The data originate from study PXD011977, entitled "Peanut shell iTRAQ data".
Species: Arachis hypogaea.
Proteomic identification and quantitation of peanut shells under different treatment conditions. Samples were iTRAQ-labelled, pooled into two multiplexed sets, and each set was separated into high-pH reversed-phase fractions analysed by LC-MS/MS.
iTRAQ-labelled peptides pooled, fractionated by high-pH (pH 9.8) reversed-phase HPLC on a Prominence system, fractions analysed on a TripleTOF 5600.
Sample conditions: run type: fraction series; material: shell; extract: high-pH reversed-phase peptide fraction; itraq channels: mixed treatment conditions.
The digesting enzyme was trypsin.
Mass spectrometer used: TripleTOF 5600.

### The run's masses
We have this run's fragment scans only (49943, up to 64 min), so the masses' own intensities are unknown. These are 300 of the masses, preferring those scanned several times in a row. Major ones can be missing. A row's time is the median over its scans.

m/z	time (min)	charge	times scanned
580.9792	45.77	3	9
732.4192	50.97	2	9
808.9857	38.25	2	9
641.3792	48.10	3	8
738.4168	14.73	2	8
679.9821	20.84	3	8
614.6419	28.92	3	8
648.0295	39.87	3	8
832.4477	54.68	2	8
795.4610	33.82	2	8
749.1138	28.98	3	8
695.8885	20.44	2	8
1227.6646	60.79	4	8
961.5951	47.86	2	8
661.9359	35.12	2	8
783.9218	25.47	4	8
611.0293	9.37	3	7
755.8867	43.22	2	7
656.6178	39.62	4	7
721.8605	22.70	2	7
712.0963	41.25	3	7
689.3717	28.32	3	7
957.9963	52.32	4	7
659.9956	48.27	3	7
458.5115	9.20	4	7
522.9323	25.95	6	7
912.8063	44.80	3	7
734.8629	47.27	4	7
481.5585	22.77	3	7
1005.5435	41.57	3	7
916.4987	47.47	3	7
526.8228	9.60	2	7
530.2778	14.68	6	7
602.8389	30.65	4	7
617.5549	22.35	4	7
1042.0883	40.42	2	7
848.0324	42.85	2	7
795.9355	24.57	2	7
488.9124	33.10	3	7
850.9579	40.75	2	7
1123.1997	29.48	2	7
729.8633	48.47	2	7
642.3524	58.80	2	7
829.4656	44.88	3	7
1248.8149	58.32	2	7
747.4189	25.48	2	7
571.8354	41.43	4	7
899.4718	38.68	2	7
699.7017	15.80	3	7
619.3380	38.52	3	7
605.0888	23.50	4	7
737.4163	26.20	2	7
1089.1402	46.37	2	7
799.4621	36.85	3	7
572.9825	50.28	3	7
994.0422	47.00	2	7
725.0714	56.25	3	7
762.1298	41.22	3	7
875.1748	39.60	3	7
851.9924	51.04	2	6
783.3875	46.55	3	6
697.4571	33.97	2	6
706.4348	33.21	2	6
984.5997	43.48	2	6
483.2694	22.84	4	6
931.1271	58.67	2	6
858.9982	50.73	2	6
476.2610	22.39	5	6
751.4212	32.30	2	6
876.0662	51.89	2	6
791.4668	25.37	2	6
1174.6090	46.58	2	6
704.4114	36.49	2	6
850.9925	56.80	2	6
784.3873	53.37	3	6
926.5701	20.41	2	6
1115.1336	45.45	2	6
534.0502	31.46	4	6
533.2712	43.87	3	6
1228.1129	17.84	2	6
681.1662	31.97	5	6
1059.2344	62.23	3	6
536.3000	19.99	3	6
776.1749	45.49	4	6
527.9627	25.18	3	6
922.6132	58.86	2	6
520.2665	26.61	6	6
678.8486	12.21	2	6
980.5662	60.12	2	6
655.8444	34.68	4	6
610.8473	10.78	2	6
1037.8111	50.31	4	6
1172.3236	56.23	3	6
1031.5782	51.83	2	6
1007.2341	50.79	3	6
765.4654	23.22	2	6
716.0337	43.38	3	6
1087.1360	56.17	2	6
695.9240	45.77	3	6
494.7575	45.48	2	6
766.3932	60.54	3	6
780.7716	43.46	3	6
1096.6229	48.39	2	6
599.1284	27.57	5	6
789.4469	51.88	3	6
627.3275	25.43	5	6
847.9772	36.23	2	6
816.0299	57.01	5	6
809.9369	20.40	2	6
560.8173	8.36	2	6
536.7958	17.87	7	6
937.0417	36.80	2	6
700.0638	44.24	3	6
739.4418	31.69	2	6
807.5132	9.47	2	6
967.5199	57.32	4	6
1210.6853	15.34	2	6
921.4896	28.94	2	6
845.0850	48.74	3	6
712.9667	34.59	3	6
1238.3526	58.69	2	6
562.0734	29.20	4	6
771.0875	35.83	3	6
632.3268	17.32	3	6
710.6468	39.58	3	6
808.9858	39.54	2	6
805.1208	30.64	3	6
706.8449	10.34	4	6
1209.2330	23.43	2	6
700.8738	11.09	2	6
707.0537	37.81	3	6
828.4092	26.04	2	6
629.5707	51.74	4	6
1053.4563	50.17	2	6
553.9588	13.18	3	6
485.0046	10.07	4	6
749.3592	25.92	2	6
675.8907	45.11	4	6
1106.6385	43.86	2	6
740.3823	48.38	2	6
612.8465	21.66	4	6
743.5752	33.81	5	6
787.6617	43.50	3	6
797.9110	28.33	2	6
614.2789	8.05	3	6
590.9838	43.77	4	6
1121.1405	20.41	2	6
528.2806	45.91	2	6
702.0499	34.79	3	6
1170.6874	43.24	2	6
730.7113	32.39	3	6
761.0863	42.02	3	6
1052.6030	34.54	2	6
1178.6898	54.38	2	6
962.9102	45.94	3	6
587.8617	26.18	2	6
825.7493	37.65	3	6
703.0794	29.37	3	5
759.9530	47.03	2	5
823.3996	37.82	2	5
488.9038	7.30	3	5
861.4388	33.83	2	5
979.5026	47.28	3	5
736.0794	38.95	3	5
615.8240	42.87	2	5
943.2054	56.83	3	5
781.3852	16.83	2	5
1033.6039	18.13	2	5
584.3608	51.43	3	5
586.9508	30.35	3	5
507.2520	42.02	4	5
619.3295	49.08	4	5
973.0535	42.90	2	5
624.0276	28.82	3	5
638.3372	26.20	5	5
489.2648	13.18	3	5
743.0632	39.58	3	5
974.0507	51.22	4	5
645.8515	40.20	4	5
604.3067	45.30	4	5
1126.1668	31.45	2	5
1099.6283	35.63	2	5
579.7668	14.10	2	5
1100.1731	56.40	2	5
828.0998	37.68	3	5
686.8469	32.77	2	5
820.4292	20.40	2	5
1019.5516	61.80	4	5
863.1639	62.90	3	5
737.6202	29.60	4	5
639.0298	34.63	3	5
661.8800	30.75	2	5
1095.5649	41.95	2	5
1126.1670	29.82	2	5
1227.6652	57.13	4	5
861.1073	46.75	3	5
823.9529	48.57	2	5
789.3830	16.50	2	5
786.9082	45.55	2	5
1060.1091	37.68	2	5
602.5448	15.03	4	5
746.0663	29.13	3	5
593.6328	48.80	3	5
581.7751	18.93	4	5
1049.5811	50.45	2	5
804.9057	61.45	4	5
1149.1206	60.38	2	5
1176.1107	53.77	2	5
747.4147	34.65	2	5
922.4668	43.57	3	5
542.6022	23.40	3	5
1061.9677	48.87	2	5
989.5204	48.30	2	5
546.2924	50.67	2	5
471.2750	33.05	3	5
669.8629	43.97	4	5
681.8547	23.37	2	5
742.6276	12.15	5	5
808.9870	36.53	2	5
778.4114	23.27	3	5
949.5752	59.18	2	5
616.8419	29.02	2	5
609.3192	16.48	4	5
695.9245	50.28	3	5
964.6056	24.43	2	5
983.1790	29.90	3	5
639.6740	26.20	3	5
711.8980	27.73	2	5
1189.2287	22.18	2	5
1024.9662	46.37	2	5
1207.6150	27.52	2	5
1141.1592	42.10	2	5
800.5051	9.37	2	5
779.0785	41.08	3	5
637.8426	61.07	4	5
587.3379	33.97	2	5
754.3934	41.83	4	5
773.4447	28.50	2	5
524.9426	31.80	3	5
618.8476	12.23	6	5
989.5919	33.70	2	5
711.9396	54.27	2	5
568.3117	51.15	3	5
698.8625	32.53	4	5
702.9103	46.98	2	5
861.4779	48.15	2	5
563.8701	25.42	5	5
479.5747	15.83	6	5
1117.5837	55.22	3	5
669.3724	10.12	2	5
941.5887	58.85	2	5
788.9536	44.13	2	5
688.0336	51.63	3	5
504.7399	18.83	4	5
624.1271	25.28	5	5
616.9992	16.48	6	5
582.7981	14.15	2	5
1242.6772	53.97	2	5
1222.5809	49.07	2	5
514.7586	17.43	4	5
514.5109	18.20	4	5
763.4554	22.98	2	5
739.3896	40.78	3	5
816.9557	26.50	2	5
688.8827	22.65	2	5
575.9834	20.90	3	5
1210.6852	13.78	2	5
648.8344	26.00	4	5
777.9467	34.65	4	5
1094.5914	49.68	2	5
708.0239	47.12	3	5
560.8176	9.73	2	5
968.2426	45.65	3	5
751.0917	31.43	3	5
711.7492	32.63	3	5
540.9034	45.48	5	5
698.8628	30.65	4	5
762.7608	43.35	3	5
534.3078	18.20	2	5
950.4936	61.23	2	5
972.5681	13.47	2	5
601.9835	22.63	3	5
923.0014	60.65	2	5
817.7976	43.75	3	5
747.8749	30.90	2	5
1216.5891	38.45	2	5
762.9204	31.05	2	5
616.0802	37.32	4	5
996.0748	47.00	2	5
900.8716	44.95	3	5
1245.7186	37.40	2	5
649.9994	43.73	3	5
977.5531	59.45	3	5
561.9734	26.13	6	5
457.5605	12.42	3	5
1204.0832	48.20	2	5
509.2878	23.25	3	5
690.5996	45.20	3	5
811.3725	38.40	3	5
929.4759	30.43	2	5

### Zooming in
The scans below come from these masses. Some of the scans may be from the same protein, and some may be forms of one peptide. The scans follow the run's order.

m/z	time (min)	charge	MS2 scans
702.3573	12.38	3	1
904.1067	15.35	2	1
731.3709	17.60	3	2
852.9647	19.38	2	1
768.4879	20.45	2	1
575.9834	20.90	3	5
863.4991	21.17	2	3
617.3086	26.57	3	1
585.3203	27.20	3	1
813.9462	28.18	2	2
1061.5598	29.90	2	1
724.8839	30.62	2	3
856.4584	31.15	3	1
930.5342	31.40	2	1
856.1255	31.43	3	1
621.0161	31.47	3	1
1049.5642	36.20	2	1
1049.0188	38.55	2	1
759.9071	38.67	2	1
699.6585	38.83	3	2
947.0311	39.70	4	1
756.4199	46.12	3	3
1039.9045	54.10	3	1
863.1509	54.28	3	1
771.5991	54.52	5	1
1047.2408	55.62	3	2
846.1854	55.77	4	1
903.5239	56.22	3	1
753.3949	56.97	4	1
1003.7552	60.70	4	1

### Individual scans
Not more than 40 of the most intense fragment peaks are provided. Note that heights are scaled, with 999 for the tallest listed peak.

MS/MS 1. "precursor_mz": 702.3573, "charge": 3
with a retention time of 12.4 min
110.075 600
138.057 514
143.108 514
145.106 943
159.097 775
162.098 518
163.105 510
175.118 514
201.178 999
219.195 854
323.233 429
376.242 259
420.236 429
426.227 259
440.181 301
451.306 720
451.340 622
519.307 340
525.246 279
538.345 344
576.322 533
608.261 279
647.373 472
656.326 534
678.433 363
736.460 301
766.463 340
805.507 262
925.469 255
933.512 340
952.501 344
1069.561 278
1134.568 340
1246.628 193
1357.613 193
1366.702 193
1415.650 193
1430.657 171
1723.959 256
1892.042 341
ID: [iTRAQ8plex]-DVGASQAQMM[Oxidation]SDIK[iTRAQ8plex] (possible, 50%); else [iTRAQ8plex]-DVGASQAQM[Oxidation]MSDIK[iTRAQ8plex] (possible, 40%)
Source protein: CCR4-NOT transcription complex subunit (Ahy_B02g057979, A0A445ADI1)
Matched peaks for the leading candidate: 420.236 b1, 519.307 b2, 576.322 b3, 647.373 b4, 766.463 y4, 933.512 b7

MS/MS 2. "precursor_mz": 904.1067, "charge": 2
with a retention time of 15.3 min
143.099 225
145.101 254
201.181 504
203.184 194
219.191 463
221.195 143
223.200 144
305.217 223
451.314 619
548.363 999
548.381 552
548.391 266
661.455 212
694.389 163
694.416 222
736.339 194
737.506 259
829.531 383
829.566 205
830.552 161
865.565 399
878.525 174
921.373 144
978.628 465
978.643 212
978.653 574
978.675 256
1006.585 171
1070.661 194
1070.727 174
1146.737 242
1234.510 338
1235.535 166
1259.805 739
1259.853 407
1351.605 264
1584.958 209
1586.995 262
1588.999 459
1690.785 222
ID: [iTRAQ8plex]-K[iTRAQ8plex]GAIPALPK[iTRAQ8plex] (confident, 99%)
Source protein: fructokinase (Ahy_B08g094306, A0A444Y8R8)
Matched peaks: 451.314 y1, 548.363 y2, 661.455 y3, 737.506 b1, 829.531 y5, 865.565 b3, 978.653 b4, 1070.661 y8, 1146.737 b6, 1259.853 b7

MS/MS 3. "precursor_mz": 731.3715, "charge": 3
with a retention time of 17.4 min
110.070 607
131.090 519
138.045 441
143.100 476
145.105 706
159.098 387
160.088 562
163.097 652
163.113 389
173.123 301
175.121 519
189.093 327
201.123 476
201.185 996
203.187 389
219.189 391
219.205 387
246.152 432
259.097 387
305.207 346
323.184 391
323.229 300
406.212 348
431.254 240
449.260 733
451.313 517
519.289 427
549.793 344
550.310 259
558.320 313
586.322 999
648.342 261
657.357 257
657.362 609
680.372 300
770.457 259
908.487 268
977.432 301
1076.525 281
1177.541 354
ID: [iTRAQ8plex]-SGHALSSATVEAEEISGSR (confident, 99%)
Source protein: Aldehyde dehydrogenase domain-containing protein (Ahy_B01g056972, A0A445B037)
Matched peaks: 110.070 immonium H, 160.088 y3^2, 175.121 y1, 406.212 y4, 431.254 b2-H2O, 449.260 b2, 519.289 y5, 549.793 b9-H2O^2, 558.320 a3, 586.322 b3, 648.342 y6, 657.362 b4, 770.457 b5, 1076.525 y10

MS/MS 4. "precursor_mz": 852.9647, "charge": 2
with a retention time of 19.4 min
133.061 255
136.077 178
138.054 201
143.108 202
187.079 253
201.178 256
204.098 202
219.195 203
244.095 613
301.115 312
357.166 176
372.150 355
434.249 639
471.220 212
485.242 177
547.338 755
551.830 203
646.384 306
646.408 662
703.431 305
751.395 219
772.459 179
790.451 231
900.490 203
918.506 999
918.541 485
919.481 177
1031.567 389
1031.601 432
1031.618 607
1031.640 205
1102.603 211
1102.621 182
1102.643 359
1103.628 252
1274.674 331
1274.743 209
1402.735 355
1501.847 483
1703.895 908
ID: [iTRAQ8plex]-ELVGSQIAGDQVAN (confident, 99%)
Source protein: Aminopeptidase (Ahy_A08g038721, A0A445BU74)
Matched peaks: 133.061 y1, 204.098 y2, 301.115 internal GDQ, 372.150 internal AGDQ, 434.249 b1, 547.338 b2, 646.408 b3, 703.431 b4, 772.459 b5-H2O, 790.451 b5, 918.506 b6, 1031.601 b7, 1102.643 b8, 1274.674 b10, 1402.735 b11

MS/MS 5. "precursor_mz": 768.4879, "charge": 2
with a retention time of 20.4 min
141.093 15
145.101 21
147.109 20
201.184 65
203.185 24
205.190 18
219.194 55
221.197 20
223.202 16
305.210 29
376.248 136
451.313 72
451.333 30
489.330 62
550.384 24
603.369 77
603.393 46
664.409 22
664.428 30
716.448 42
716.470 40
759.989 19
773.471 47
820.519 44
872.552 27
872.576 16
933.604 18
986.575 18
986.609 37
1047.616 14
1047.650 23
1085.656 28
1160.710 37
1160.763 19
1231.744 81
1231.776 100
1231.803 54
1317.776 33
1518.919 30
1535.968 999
ID: [iTRAQ8plex]-ALNLGVNVK[iTRAQ8plex] (confident, 99%)
Source protein: Plasma membrane ATPase (Ahy_A01g001538, A0A445ENV6)
Matched peaks: 305.210 cleaved tag, 376.248 b1, 451.313 y1, 489.330 b2, 550.384 y2, 603.369 b3, 664.428 y3, 716.470 b4, 759.989 prec-NH3^2, 773.471 b5, 820.519 y5, 872.552 b6, 933.604 y6, 986.609 b7, 1047.650 y7, 1085.656 b8, 1160.710 y8, 1535.968 prec

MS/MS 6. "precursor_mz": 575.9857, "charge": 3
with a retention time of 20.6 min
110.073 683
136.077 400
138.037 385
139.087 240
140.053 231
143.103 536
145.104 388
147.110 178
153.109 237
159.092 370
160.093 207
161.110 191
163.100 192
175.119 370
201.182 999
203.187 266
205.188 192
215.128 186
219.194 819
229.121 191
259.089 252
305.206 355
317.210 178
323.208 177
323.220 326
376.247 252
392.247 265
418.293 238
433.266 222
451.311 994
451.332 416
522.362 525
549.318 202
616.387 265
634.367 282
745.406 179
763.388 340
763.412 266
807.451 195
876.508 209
ID: [iTRAQ8plex]-ELSEIAEQAK[iTRAQ8plex] (confident, 98%)
Source protein: Plasma membrane ATPase (Ahy_A01g001538, A0A445ENV6)
Matched peaks: 451.311 y1, 522.362 y2, 634.367 b3, 745.406 b4-H2O, 763.412 b4, 876.508 b5

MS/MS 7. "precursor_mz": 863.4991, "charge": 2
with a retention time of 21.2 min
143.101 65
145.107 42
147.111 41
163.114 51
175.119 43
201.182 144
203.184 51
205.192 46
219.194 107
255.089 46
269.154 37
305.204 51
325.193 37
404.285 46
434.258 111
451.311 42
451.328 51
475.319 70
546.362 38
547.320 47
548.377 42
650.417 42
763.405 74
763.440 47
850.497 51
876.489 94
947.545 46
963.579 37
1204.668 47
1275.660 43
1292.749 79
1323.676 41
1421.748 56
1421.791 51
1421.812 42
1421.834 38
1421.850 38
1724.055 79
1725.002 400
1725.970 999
The same neutral mass as scan 6, at another charge. The peaks in common include scan 6's b4, b5 and y1.
ID: [iTRAQ8plex]-ELSEIAEQAK[iTRAQ8plex] (confident, 99%)
Source protein: Plasma membrane ATPase (Ahy_A01g001538, A0A445ENV6)
Matched peaks: 434.258 b1, 451.311 y1, 650.417 y3, 763.405 b4, 850.497 y5, 876.489 b5, 947.545 b6, 963.579 y6, 1275.660 b9, 1292.749 y9

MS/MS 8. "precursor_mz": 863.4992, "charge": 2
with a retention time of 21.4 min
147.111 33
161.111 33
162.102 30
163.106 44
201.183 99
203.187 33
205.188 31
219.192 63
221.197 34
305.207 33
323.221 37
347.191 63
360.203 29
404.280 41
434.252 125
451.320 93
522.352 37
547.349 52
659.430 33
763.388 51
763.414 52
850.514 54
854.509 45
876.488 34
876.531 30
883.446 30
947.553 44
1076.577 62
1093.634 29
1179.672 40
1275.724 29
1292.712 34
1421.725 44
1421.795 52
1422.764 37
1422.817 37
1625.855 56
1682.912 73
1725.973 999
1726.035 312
Same precursor as scan 7 and at about the same time. The peaks in common include that scan's b1, b4, b5, b6 and y1.
ID: [iTRAQ8plex]-ELSEIAEQAK[iTRAQ8plex] (confident, 99%)
Source protein: Plasma membrane ATPase (Ahy_A01g001538, A0A445ENV6)
Matched peaks: 434.252 b1, 451.320 y1, 522.352 y2, 547.349 b2, 763.414 b4, 876.488 b5, 947.553 b6, 1076.577 b7, 1179.672 y8, 1275.724 y9-NH3, 1292.712 y9, 1725.973 prec

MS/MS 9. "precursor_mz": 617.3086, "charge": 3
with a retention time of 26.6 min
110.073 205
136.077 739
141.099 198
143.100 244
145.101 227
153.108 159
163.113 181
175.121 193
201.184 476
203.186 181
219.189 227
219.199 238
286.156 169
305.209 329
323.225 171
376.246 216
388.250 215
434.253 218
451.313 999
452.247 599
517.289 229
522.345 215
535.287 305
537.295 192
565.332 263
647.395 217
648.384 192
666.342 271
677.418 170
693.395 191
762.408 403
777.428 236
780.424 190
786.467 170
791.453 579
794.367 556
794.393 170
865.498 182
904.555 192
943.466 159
ID: [iTRAQ8plex]-M[Oxidation]LQSYLGAESFQR (confident, 99%)
Source protein: Aminopeptidase (Ahy_A08g038721, A0A445BU74)
Matched peaks: 136.077 immonium Y, 175.121 y1, 286.156 y2-NH3, 452.247 b1, 565.332 b2, 693.395 b3, 762.408 b4-H2O, 780.424 b4, 794.367 y7

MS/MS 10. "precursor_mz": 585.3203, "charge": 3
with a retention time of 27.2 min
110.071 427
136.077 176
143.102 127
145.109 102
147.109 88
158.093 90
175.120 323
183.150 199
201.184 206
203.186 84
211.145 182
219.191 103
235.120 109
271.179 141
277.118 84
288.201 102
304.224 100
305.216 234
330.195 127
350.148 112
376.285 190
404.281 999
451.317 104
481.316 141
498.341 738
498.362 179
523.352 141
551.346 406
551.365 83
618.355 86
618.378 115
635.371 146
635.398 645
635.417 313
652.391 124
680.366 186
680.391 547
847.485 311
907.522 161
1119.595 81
ID: [iTRAQ8plex]-VFEINPDHPIIR (confident, 99%)
Source protein: Uncharacterized protein (Ahy_B07g088881, A0A444YFP3)
Matched peaks: 110.071 immonium H, 158.093 y1-NH3, 175.120 y1, 183.150 internal PI-CO, 211.145 internal PI, 235.120 internal HP, 271.179 y2-NH3, 277.118 internal FE, 288.201 y2, 350.148 internal PDH, 376.285 a1, 404.281 b1, 481.316 y4-NH3, 498.341 y4, 523.352 a2, 551.346 b2, 618.378 y5-NH3, 635.398 y5, 652.391 a3, 680.391 b3, 847.485 y7, 907.522 b5, 1119.595 b7

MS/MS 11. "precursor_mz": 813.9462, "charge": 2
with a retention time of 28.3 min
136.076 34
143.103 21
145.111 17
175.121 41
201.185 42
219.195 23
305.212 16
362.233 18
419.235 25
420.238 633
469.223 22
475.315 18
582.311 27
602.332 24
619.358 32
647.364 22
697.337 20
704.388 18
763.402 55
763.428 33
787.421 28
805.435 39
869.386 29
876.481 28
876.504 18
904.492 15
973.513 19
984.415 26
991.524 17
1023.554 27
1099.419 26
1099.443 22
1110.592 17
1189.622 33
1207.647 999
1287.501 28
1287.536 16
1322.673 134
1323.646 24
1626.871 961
ID: [iTRAQ8plex]-DPSFIGSPVTFR (confident, 99%)
Source protein: Uncharacterized protein (Ahy_A05g023646, A0A445D4P4)
Matched peaks: 175.121 y1, 305.212 cleaved tag, 420.238 b1, 602.332 y5-NH3, 619.358 y5, 763.402 y7, 805.435 prec-NH3^2, 876.504 y8, 1023.554 y9, 1110.592 y10, 1189.622 y11-H2O, 1207.647 y11, 1626.871 prec
Further peaks fit a co-eluting peptide: [iTRAQ8plex]-GIGDGTVSYGMDDGDDIYMR, 3+, precursor 814.37. Ions: 469.223 y3, 475.315 b2, 647.364 b4, 697.337 y5, 704.388 b5, 869.386 y7, 984.415 y8, 1287.501 y11

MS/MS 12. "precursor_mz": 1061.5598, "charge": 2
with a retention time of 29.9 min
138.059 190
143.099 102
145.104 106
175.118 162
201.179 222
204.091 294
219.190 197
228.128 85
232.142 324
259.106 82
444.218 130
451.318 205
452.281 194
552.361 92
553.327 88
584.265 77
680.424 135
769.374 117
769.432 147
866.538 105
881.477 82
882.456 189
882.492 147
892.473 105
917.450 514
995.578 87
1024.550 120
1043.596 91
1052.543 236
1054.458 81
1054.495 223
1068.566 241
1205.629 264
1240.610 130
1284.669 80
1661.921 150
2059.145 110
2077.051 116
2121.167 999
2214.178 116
ID: [iTRAQ8plex]-FTSEIWHPNVYPDGR (confident, 99%)
Source protein: E2 ubiquitin-conjugating enzyme (Ahy_A03g016760, Q06H22)
Matched peaks: 175.118 y1, 232.142 y2, 444.218 y4, 452.281 b1, 553.327 b2, 882.492 b5, 917.450 y8, 1052.543 prec-H2O^2, 1054.495 y9, 1068.566 b6, 1205.629 b7, 1240.610 y10, 1284.669 b8-H2O

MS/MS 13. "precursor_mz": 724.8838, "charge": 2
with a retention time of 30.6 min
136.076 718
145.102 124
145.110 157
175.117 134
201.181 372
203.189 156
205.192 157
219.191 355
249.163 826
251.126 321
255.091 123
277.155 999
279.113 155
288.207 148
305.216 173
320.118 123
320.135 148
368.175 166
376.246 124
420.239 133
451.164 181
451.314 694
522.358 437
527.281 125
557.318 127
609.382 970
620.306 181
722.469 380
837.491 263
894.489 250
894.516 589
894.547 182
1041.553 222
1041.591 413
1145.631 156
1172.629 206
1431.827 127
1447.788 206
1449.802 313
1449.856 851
ID: YLMFGDISAK[iTRAQ8plex] (confident, 99%)
Source protein: Aldehyde dehydrogenase domain-containing protein (Ahy_B01g056972, A0A445B037)
Matched peaks: 136.076 immonium Y, 249.163 a2, 277.155 b2, 279.113 internal MF, 451.164 internal MFGD, 451.314 y1, 522.358 y2, 609.382 y3, 722.469 y4, 837.491 y5, 894.516 y6, 1041.591 y7, 1172.629 y8

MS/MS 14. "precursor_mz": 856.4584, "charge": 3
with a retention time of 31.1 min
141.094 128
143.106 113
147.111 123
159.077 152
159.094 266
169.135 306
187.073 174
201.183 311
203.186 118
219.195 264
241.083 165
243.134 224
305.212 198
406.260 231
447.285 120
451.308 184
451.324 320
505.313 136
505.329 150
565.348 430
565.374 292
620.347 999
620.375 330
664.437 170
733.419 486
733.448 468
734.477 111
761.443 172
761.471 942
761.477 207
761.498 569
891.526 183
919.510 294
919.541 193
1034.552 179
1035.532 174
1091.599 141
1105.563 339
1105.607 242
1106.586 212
ID: [iTRAQ8plex]-TVDLWN[Deamidated]ALEEGSGEPVNK[iTRAQ8plex] (probable, 85%); else [iTRAQ8plex]-TVDLWNALEEGSGEPVNK[iTRAQ8plex] at M+1 (unlikely, 10%)
Source protein: Aminopeptidase (Ahy_A08g038721, A0A445BU74)
Matched peaks for the leading candidate: 159.094 immonium W, 305.212 cleaved tag, 406.260 b1, 451.324 y1, 505.329 b2, 620.347 b3, 664.437 y3, 733.448 b4, 761.477 y4, 891.526 a5, 919.510 b5, 1034.552 b6, 1091.599 y8, 1105.563 b7

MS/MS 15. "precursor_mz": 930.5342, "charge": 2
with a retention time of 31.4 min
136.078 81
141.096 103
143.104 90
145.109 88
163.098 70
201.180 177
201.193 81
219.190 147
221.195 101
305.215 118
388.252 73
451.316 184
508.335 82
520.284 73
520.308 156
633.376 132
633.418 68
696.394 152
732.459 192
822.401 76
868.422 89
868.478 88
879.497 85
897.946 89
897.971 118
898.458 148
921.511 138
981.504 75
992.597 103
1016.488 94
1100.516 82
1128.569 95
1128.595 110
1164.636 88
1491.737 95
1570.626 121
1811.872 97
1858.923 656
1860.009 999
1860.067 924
ID: [iTRAQ8plex]-TNLVFLGDGMGK[iTRAQ8plex] (confident, 99%)
Source protein: pectinesterase (Ahy_A03g012114, A0A445DSJ9)
Matched peaks: 451.316 y1, 508.335 y2, 520.308 b2, 633.376 b3, 696.394 y4, 732.459 b4, 921.511 prec-H2O^2, 992.597 b6, 1128.595 y8, 1164.636 b8

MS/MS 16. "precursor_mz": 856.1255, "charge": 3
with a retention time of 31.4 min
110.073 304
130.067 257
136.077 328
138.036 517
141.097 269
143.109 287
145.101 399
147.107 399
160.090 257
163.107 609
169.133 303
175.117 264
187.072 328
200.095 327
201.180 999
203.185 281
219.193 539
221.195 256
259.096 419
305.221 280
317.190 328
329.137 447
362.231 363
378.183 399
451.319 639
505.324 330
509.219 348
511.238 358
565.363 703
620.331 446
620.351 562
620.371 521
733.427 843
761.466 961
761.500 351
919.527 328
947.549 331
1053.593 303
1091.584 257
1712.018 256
Compared with scan 14, this peptide measures about 1.00 Da lighter. Shared peaks include that scan's b2, b3, b5, y1 and y8.
ID: [iTRAQ8plex]-TVDLWNALEEGSGEPVNK[iTRAQ8plex] (probable, 90%)
Source protein: Aminopeptidase (Ahy_A08g038721, A0A445BU74)
Matched peaks: 451.319 y1, 505.324 b2, 565.363 y2, 620.351 b3, 733.427 b4, 919.527 b5, 947.549 y6, 1091.584 y8

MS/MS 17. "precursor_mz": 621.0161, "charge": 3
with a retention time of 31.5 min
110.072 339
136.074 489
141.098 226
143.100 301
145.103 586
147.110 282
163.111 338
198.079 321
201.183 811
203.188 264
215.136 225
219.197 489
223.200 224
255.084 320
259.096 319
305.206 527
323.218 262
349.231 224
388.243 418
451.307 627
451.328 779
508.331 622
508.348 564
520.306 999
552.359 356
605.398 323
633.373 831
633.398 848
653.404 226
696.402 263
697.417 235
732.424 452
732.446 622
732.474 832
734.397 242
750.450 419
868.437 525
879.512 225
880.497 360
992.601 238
ID: [iTRAQ8plex]-TNLVFLGDGMGK[iTRAQ8plex] at M+1 (confident, 99%)
Source protein: pectinesterase (Ahy_A03g012114, A0A445DSJ9)
Matched peaks: 508.348 y2, 520.306 b2, 605.398 a3, 633.398 b3, 696.402 y4, 732.446 b4, 868.437 y6, 879.512 b5, 992.601 b6

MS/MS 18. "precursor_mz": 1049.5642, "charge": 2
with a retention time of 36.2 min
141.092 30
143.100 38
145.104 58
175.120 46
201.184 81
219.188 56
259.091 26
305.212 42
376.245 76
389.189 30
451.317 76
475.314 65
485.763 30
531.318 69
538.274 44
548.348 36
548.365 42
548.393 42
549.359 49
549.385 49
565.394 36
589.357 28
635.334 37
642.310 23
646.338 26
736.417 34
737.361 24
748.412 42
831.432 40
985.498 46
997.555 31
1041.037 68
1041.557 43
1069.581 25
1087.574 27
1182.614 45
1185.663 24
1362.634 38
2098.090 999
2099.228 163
ID: [iTRAQ8plex]-AVNFFETPLNQTDAAR (likely, 80%)
Source protein: Glucosidase 2 subunit beta (Ahy_A04g020317, A0A445DHF7), if the peptide is right
Matched peaks: 175.120 y1, 305.212 cleaved tag, 376.245 b1, 475.314 b2, 589.357 b3, 736.417 b4, 985.498 y9, 1041.037 prec-NH3^2, 1362.634 y12

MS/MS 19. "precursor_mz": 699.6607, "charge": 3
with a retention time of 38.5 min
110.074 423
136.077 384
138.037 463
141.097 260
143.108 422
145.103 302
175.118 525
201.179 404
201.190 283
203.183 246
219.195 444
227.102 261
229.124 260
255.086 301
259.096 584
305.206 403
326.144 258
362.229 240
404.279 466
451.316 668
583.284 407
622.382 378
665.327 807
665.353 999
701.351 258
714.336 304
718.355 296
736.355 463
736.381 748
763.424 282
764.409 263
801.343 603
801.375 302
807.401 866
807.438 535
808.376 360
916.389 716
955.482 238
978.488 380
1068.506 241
ID: [iTRAQ8plex]-GTSDAAFNLDSMFSSSR (confident, 99%)
Source protein: J domain-containing protein (Ahy_B08g089232, A0A444XX78)
Matched peaks: 175.118 y1, 362.229 b1, 583.284 y5, 665.353 b4, 714.336 y6, 718.355 b5-H2O, 736.381 b5, 801.343 y7, 807.401 b6, 916.389 y8, 1068.506 b8

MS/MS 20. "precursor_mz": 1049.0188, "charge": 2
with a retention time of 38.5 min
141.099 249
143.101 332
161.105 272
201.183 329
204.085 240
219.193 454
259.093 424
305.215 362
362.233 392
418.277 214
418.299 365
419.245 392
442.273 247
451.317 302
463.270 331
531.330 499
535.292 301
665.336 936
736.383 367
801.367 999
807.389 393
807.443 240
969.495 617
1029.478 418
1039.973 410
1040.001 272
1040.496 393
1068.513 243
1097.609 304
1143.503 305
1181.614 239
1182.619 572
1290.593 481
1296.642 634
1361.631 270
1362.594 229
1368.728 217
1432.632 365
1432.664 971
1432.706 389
Same neutral mass as scan 19, in a different charge state and at about the same time. Recurring here: scan 19's b1, b5 and b8.
ID: [iTRAQ8plex]-GTSDAAFNLDSMFSSSR (confident, 99%)
Source protein: J domain-containing protein (Ahy_B08g089232, A0A444XX78)
Matched peaks: 305.215 cleaved tag, 362.233 b1, 665.336 b4, 736.383 b5, 801.367 y7, 1029.478 y9, 1040.001 prec-H2O^2, 1040.496 prec-NH3^2, 1068.513 b8, 1143.503 y10, 1181.614 b9, 1290.593 y11, 1296.642 b10, 1361.631 y12, 1432.664 y13

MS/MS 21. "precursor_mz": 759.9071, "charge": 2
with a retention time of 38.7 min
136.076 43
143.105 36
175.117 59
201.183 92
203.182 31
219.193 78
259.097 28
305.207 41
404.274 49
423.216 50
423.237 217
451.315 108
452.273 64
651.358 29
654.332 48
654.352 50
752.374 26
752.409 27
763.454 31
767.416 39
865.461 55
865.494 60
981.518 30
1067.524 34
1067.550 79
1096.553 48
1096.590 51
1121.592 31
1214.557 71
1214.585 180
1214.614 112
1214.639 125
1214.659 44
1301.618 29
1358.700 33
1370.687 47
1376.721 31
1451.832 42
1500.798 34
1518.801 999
ID: [iTRAQ8plex]-FSDITLDTFR (confident, 99%)
Source protein: Protein SCAI (Ahy_B09g095479, A0A444XEL2)
Matched peaks: 175.117 y1, 423.237 y3, 452.273 b1, 651.358 y5, 654.332 b3, 752.374 y6, 767.416 b4, 865.494 y7, 1067.524 y9, 1096.590 b7, 1518.801 prec

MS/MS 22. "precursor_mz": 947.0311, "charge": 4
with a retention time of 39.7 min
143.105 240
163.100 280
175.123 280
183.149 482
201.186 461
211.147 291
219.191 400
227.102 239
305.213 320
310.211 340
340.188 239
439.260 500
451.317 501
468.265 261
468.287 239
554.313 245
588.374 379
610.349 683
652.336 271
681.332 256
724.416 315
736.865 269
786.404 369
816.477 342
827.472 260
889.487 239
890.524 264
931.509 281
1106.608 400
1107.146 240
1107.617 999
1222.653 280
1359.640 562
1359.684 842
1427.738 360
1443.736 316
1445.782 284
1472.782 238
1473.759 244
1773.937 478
ID: [iTRAQ8plex]-VAGQYGVPWNPVTIIGDRMIIVRENNHK[iTRAQ8plex] (possible, 60%)
Source protein: F-box domain-containing protein (Ahy_Scaffold1g107395, A0A444WVN2), if the peptide is right
Matched peaks: 305.213 cleaved tag, 451.317 y1, 588.374 y2, 610.349 y12^3, 816.477 y4, 1107.146 y16^2, 1359.684 b10-NH3, 1445.782 a11, 1473.759 b11

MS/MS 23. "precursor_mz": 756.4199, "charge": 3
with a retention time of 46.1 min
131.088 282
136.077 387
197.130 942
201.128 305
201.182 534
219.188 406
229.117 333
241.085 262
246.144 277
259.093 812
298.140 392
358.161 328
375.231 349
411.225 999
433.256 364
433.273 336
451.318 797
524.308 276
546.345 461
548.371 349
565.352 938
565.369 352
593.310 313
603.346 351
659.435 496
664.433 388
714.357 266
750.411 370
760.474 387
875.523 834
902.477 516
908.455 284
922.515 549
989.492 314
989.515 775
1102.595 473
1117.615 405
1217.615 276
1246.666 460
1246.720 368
ID: [iTRAQ8plex]-QLLTDLEEVEEVNK[iTRAQ8plex] (confident, 99%)
Source protein: Trafficking protein particle complex subunit (Ahy_A03g014999, A0A445DZC1)
Matched peaks: 358.161 internal DLE, 433.273 b1, 451.318 y1, 546.345 b2, 565.369 y2, 659.435 b3, 664.433 y3, 750.411 prec-H2O^3, 760.474 b4, 875.523 b5, 922.515 y5, 1246.666 b8

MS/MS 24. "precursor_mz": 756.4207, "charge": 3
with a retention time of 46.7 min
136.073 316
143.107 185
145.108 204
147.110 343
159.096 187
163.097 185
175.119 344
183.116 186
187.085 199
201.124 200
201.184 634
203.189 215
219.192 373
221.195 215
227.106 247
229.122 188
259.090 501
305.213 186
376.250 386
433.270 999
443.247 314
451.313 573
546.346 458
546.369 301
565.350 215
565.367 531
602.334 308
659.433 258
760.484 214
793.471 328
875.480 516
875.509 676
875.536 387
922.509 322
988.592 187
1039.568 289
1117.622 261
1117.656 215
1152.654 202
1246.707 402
The same precursor as scan 23. Recurring here: that scan's b1, b2, b3, b4, b5, y1, y2 and y5.
ID: [iTRAQ8plex]-QLLTDLEEVEEVNK[iTRAQ8plex] (confident, 99%)
Source protein: Trafficking protein particle complex subunit (Ahy_A03g014999, A0A445DZC1)
Matched peaks: 305.213 cleaved tag, 433.270 b1, 443.247 internal LLTD, 451.313 y1, 546.346 b2, 565.367 y2, 659.433 b3, 760.484 b4, 793.471 y4, 875.509 b5, 922.509 y5, 988.592 b6, 1117.656 b7, 1246.707 b8

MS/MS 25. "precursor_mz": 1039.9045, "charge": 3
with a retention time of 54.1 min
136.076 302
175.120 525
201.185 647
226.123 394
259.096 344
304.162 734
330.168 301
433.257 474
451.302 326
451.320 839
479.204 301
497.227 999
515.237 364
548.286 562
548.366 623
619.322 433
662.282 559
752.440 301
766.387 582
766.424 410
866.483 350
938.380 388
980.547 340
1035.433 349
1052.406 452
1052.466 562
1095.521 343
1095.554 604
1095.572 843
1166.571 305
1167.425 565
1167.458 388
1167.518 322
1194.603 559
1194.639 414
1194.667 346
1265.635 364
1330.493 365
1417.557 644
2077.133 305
ID: [iTRAQ8plex]-QDAFTLDVLEVPQGSGSGFIWDK[iTRAQ8plex] (possible, 60%)
Source protein: PDZ domain-containing protein (Ahy_A05g022569, A0A445D108), if the peptide is right
Matched peaks: 433.257 y4^2, 451.320 y1, 980.547 b6, 1095.554 b7, 1194.639 b8

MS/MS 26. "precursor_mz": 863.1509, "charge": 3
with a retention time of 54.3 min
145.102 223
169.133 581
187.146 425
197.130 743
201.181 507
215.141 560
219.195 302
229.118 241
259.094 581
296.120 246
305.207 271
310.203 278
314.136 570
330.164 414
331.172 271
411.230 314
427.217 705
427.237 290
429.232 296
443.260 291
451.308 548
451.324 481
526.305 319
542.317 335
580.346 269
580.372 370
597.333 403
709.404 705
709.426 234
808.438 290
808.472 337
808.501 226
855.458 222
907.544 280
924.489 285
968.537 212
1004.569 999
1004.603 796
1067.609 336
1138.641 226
ID: ITLDVPSELVALSNMPVVEEK[iTRAQ8plex] (confident, 99%)
Source protein: Aminopeptidase (Ahy_A08g038721, A0A445BU74)
Matched peaks: 187.146 a2, 197.130 b2-H2O, 215.141 b2, 314.136 internal PSE, 443.260 b4, 451.324 y1, 542.317 b5, 580.372 y2, 597.333 internal PSELVA, 709.404 y3, 808.472 y4, 855.458 b8, 907.544 y5, 968.537 b9, 1004.603 y6, 1067.609 b10, 1138.641 b11

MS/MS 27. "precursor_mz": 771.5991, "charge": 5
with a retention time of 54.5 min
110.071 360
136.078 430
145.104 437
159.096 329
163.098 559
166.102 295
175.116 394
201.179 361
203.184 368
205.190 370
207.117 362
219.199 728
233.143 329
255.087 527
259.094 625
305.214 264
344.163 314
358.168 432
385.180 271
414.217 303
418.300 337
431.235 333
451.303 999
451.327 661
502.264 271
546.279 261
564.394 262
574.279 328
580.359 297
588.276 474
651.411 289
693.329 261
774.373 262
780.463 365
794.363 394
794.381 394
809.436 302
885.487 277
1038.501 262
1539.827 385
ID: [iTRAQ8plex]-LGDDEFGHMLAGILK[iTRAQ8plex]ENGVVADGITFDQGAR (probable, 90%)
Source protein: fructokinase (Ahy_B08g094306, A0A444Y8R8)
Matched peaks: 110.071 immonium H, 175.116 y1, 305.214 cleaved tag, 414.217 y4-NH3, 418.300 b1, 431.235 y4, 588.276 b8^2, 693.329 y6, 774.373 b12^2, 794.381 y7, 1038.501 b7

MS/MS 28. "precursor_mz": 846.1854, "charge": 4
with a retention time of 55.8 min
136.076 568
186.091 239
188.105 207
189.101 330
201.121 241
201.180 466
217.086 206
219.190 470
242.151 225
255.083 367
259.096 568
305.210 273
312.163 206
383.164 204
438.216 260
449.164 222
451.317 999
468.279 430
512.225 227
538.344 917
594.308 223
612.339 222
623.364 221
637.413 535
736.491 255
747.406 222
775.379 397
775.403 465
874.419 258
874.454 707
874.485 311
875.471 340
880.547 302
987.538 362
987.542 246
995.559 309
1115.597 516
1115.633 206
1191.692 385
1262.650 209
ID: [iTRAQ8plex]-YGSYVLQFADDFTYTDPVDGSVVSK[iTRAQ8plex] (confident, 99%)
Source protein: phosphoglucomutase (alpha-D-glucose-1,6-bisphosphate-dependent) (DS421_19g675230, A0A6B9VF09)
Matched peaks: 136.076 immonium Y, 242.151 internal LQ, 305.210 cleaved tag, 449.164 internal FADD, 451.317 y1, 468.279 b1, 538.344 y2, 594.308 b3-H2O, 612.339 b3, 637.413 y3, 736.491 y4, 775.403 b4, 874.454 b5, 880.547 y6, 987.542 b6, 995.559 y7, 1115.597 b7, 1191.692 y9, 1262.650 b8

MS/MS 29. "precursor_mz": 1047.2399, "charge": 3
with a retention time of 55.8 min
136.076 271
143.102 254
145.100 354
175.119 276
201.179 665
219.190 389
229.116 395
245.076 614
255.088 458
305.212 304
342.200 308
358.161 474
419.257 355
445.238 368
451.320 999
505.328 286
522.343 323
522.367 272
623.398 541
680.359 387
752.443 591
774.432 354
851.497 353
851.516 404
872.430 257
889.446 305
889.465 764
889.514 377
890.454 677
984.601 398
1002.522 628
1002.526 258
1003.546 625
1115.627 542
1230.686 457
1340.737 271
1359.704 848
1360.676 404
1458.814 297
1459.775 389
ID: [iTRAQ8plex]-NLNQDILDEVIEVSSDEAVETAK[iTRAQ8plex] (probable, 90%)
Source protein: Cysteine synthase (Ahy_A03g011429, A0A445DQT8)
Matched peaks: 305.212 cleaved tag, 342.200 internal DIL, 358.161 internal LDE, 419.257 b1, 451.320 y1, 505.328 y2-NH3, 623.398 y3, 752.443 y4, 774.432 b4, 851.516 y5, 872.430 b5-NH3, 889.465 b5, 1115.627 b7, 1230.686 b8, 1359.704 b9

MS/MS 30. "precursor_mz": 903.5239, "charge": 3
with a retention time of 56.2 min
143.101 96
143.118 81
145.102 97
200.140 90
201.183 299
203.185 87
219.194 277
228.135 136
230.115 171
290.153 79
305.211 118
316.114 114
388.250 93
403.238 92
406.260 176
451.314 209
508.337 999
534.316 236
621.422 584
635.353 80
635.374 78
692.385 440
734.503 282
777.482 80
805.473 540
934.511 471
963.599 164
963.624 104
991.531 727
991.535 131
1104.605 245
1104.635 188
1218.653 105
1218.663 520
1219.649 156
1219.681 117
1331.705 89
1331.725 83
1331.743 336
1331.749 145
ID: [iTRAQ8plex]-TQTGIEGLNIAEDVTQLIGK[iTRAQ8plex] (confident, 99%)
Source protein: Cysteine synthase (Ahy_A03g011429, A0A445DQT8)
Matched peaks: 200.140 internal LN-CO, 228.135 internal LN, 230.115 internal QT, 305.211 cleaved tag, 316.114 internal AED, 406.260 b1, 451.314 y1, 508.337 y2, 534.316 b2, 621.422 y3, 635.374 b3, 692.385 b4, 734.503 y4, 777.482 a5, 805.473 b5, 934.511 b6, 963.624 y6, 991.535 b7, 1104.635 b8, 1218.663 b9, 1331.749 b10

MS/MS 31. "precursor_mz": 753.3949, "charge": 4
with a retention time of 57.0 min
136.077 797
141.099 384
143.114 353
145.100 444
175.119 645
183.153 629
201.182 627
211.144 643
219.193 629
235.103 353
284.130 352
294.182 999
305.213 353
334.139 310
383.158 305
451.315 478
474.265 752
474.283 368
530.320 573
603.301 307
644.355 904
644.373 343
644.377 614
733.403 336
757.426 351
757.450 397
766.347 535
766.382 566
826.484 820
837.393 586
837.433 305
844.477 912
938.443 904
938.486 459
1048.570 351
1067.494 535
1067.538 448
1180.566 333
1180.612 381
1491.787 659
ID: [iTRAQ8plex]-PQNLSFGEAASLPLTIETAYEGLER (confident, 99%)
Source protein: Enoyl reductase (ER) domain-containing protein (Ahy_A06g029967, A0A445CUR8)
Matched peaks: 136.077 immonium Y, 175.119 y1, 211.144 internal LP, 305.213 cleaved tag, 334.139 internal FGE, 474.265 y4, 530.320 b2, 603.301 y5, 644.373 b3, 757.450 b4, 766.382 y6, 826.484 b5-H2O, 837.433 y15-H2O^2, 844.477 b5, 938.443 y8, 1048.570 b7, 1067.494 y9, 1180.566 y10, 1491.787 y13

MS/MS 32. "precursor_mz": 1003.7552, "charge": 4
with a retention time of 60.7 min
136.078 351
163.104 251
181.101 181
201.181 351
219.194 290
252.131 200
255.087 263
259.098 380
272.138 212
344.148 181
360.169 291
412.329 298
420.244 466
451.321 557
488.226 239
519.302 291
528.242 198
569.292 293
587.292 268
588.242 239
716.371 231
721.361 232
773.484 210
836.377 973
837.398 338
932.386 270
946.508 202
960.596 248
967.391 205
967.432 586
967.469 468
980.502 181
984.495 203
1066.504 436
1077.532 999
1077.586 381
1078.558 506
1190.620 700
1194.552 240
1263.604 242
ID: [iTRAQ8plex]-DVSDDMVQSYFSPFNEVESELVLPTALREPYM (probable, 90%)
Source protein: 3-hydroxyisobutyryl-CoA hydrolase (Ahy_A06g030564, A0A445CWR9)
Matched peaks: 136.078 immonium Y, 420.244 b1, 519.302 b2, 587.292 y10-NH3^2, 721.361 b4, 967.432 b6, 980.502 y8, 1066.504 b7, 1077.532 y9, 1190.620 y10, 1194.552 b8, 1263.604 b9-H2O

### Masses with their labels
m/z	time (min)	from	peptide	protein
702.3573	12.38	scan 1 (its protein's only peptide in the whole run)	[iTRAQ8plex]-DVGASQAQMM[Oxidation]SDIK[iTRAQ8plex] (site uncertain)	CCR4-NOT transcription complex subunit (A0A445ADI1) (rests on one peptide)
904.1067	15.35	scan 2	[iTRAQ8plex]-K[iTRAQ8plex]GAIPALPK[iTRAQ8plex]	fructokinase (A0A444Y8R8)
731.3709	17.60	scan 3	[iTRAQ8plex]-SGHALSSATVEAEEISGSR	Aldehyde dehydrogenase domain-containing protein (A0A445B037)
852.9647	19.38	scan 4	[iTRAQ8plex]-ELVGSQIAGDQVAN	Aminopeptidase (A0A445BU74)
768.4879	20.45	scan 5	[iTRAQ8plex]-ALNLGVNVK[iTRAQ8plex]	Plasma membrane ATPase (A0A445ENV6)
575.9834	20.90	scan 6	[iTRAQ8plex]-ELSEIAEQAK[iTRAQ8plex]	Plasma membrane ATPase (A0A445ENV6)
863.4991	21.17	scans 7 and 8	[iTRAQ8plex]-ELSEIAEQAK[iTRAQ8plex]	Plasma membrane ATPase (A0A445ENV6)
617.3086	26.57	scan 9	[iTRAQ8plex]-M[Oxidation]LQSYLGAESFQR	Aminopeptidase (A0A445BU74)
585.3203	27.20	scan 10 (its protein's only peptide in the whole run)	[iTRAQ8plex]-VFEINPDHPIIR	Uncharacterized protein (A0A444YFP3) (rests on one peptide)
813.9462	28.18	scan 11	[iTRAQ8plex]-DPSFIGSPVTFR	Uncharacterized protein (A0A445D4P4)
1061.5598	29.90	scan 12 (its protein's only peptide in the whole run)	[iTRAQ8plex]-FTSEIWHPNVYPDGR	E2 ubiquitin-conjugating enzyme (Q06H22) (rests on one peptide)
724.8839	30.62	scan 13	YLMFGDISAK[iTRAQ8plex]	Aldehyde dehydrogenase domain-containing protein (A0A445B037)
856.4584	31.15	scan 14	[iTRAQ8plex]-TVDLWN[Deamidated]ALEEGSGEPVNK[iTRAQ8plex]	Aminopeptidase (A0A445BU74)
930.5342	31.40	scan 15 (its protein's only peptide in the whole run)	[iTRAQ8plex]-TNLVFLGDGMGK[iTRAQ8plex]	pectinesterase (A0A445DSJ9) (rests on one peptide)
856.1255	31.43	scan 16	[iTRAQ8plex]-TVDLWNALEEGSGEPVNK[iTRAQ8plex]	Aminopeptidase (A0A445BU74)
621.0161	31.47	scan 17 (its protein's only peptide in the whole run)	[iTRAQ8plex]-TNLVFLGDGMGK[iTRAQ8plex] at M+1	pectinesterase (A0A445DSJ9) (rests on one peptide)
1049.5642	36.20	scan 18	[iTRAQ8plex]-AVNFFETPLNQTDAAR (uncertain)	Glucosidase 2 subunit beta (A0A445DHF7), if the peptide is right
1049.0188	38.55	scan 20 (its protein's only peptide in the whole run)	[iTRAQ8plex]-GTSDAAFNLDSMFSSSR	J domain-containing protein (A0A444XX78) (rests on one peptide)
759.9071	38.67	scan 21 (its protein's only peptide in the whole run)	[iTRAQ8plex]-FSDITLDTFR	Protein SCAI (A0A444XEL2) (rests on one peptide)
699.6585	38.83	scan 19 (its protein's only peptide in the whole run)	[iTRAQ8plex]-GTSDAAFNLDSMFSSSR	J domain-containing protein (A0A444XX78) (rests on one peptide)
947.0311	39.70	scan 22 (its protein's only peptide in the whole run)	[iTRAQ8plex]-VAGQYGVPWNPVTIIGDRMIIVRENNHK[iTRAQ8plex] (uncertain)	F-box domain-containing protein (A0A444WVN2), if the peptide is right (rests on one peptide)
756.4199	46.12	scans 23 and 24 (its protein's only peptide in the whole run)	[iTRAQ8plex]-QLLTDLEEVEEVNK[iTRAQ8plex]	Trafficking protein particle complex subunit (A0A445DZC1) (rests on one peptide)
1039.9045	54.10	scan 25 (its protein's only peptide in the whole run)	[iTRAQ8plex]-QDAFTLDVLEVPQGSGSGFIWDK[iTRAQ8plex] (uncertain)	PDZ domain-containing protein (A0A445D108), if the peptide is right (rests on one peptide)
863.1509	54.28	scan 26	ITLDVPSELVALSNMPVVEEK[iTRAQ8plex]	Aminopeptidase (A0A445BU74)
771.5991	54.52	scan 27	[iTRAQ8plex]-LGDDEFGHMLAGILK[iTRAQ8plex]ENGVVADGITFDQGAR	fructokinase (A0A444Y8R8)
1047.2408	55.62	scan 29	[iTRAQ8plex]-NLNQDILDEVIEVSSDEAVETAK[iTRAQ8plex]	Cysteine synthase (A0A445DQT8)
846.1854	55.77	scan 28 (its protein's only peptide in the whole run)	[iTRAQ8plex]-YGSYVLQFADDFTYTDPVDGSVVSK[iTRAQ8plex]	phosphoglucomutase (alpha-D-glucose-1,6-bisphosphate-dependent) (A0A6B9VF09) (rests on one peptide)
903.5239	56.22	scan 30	[iTRAQ8plex]-TQTGIEGLNIAEDVTQLIGK[iTRAQ8plex]	Cysteine synthase (A0A445DQT8)
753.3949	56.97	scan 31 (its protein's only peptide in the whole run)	[iTRAQ8plex]-PQNLSFGEAASLPLTIETAYEGLER	Enoyl reductase (ER) domain-containing protein (A0A445CUR8) (rests on one peptide)
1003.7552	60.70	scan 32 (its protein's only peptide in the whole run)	[iTRAQ8plex]-DVSDDMVQSYFSPFNEVESELVLPTALREPYM	3-hydroxyisobutyryl-CoA hydrolase (A0A445CWR9) (rests on one peptide)

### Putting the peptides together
- Scans 2 and 27: 2 peptides of fructokinase (Ahy_B08g094306, A0A444Y8R8). These scans cover residues 68-98 and 311-319 of its 330 residues.
- Scans 3 and 13: 2 peptides of Aldehyde dehydrogenase domain-containing protein (Ahy_B01g056972, A0A445B037). These scans cover residues 28-46 and 112-121 of its 552 residues.
- Scans 4, 9, 14, 16 and 26: 4 peptides of Aminopeptidase (Ahy_A08g038721, A0A445BU74). These scans cover residues 160-180, 401-413, 429-446 and 517-530 of its 907 residues.
- Scans 5, 6, 7 and 8: 2 peptides of Plasma membrane ATPase (Ahy_A01g001538, A0A445ENV6). These scans cover residues 502-510 and 902-911 of its 949 residues.
- Scans 29 and 30: 2 peptides of Cysteine synthase (Ahy_A03g011429, A0A445DQT8). These scans cover residues 82-101 and 320-342 of its 408 residues.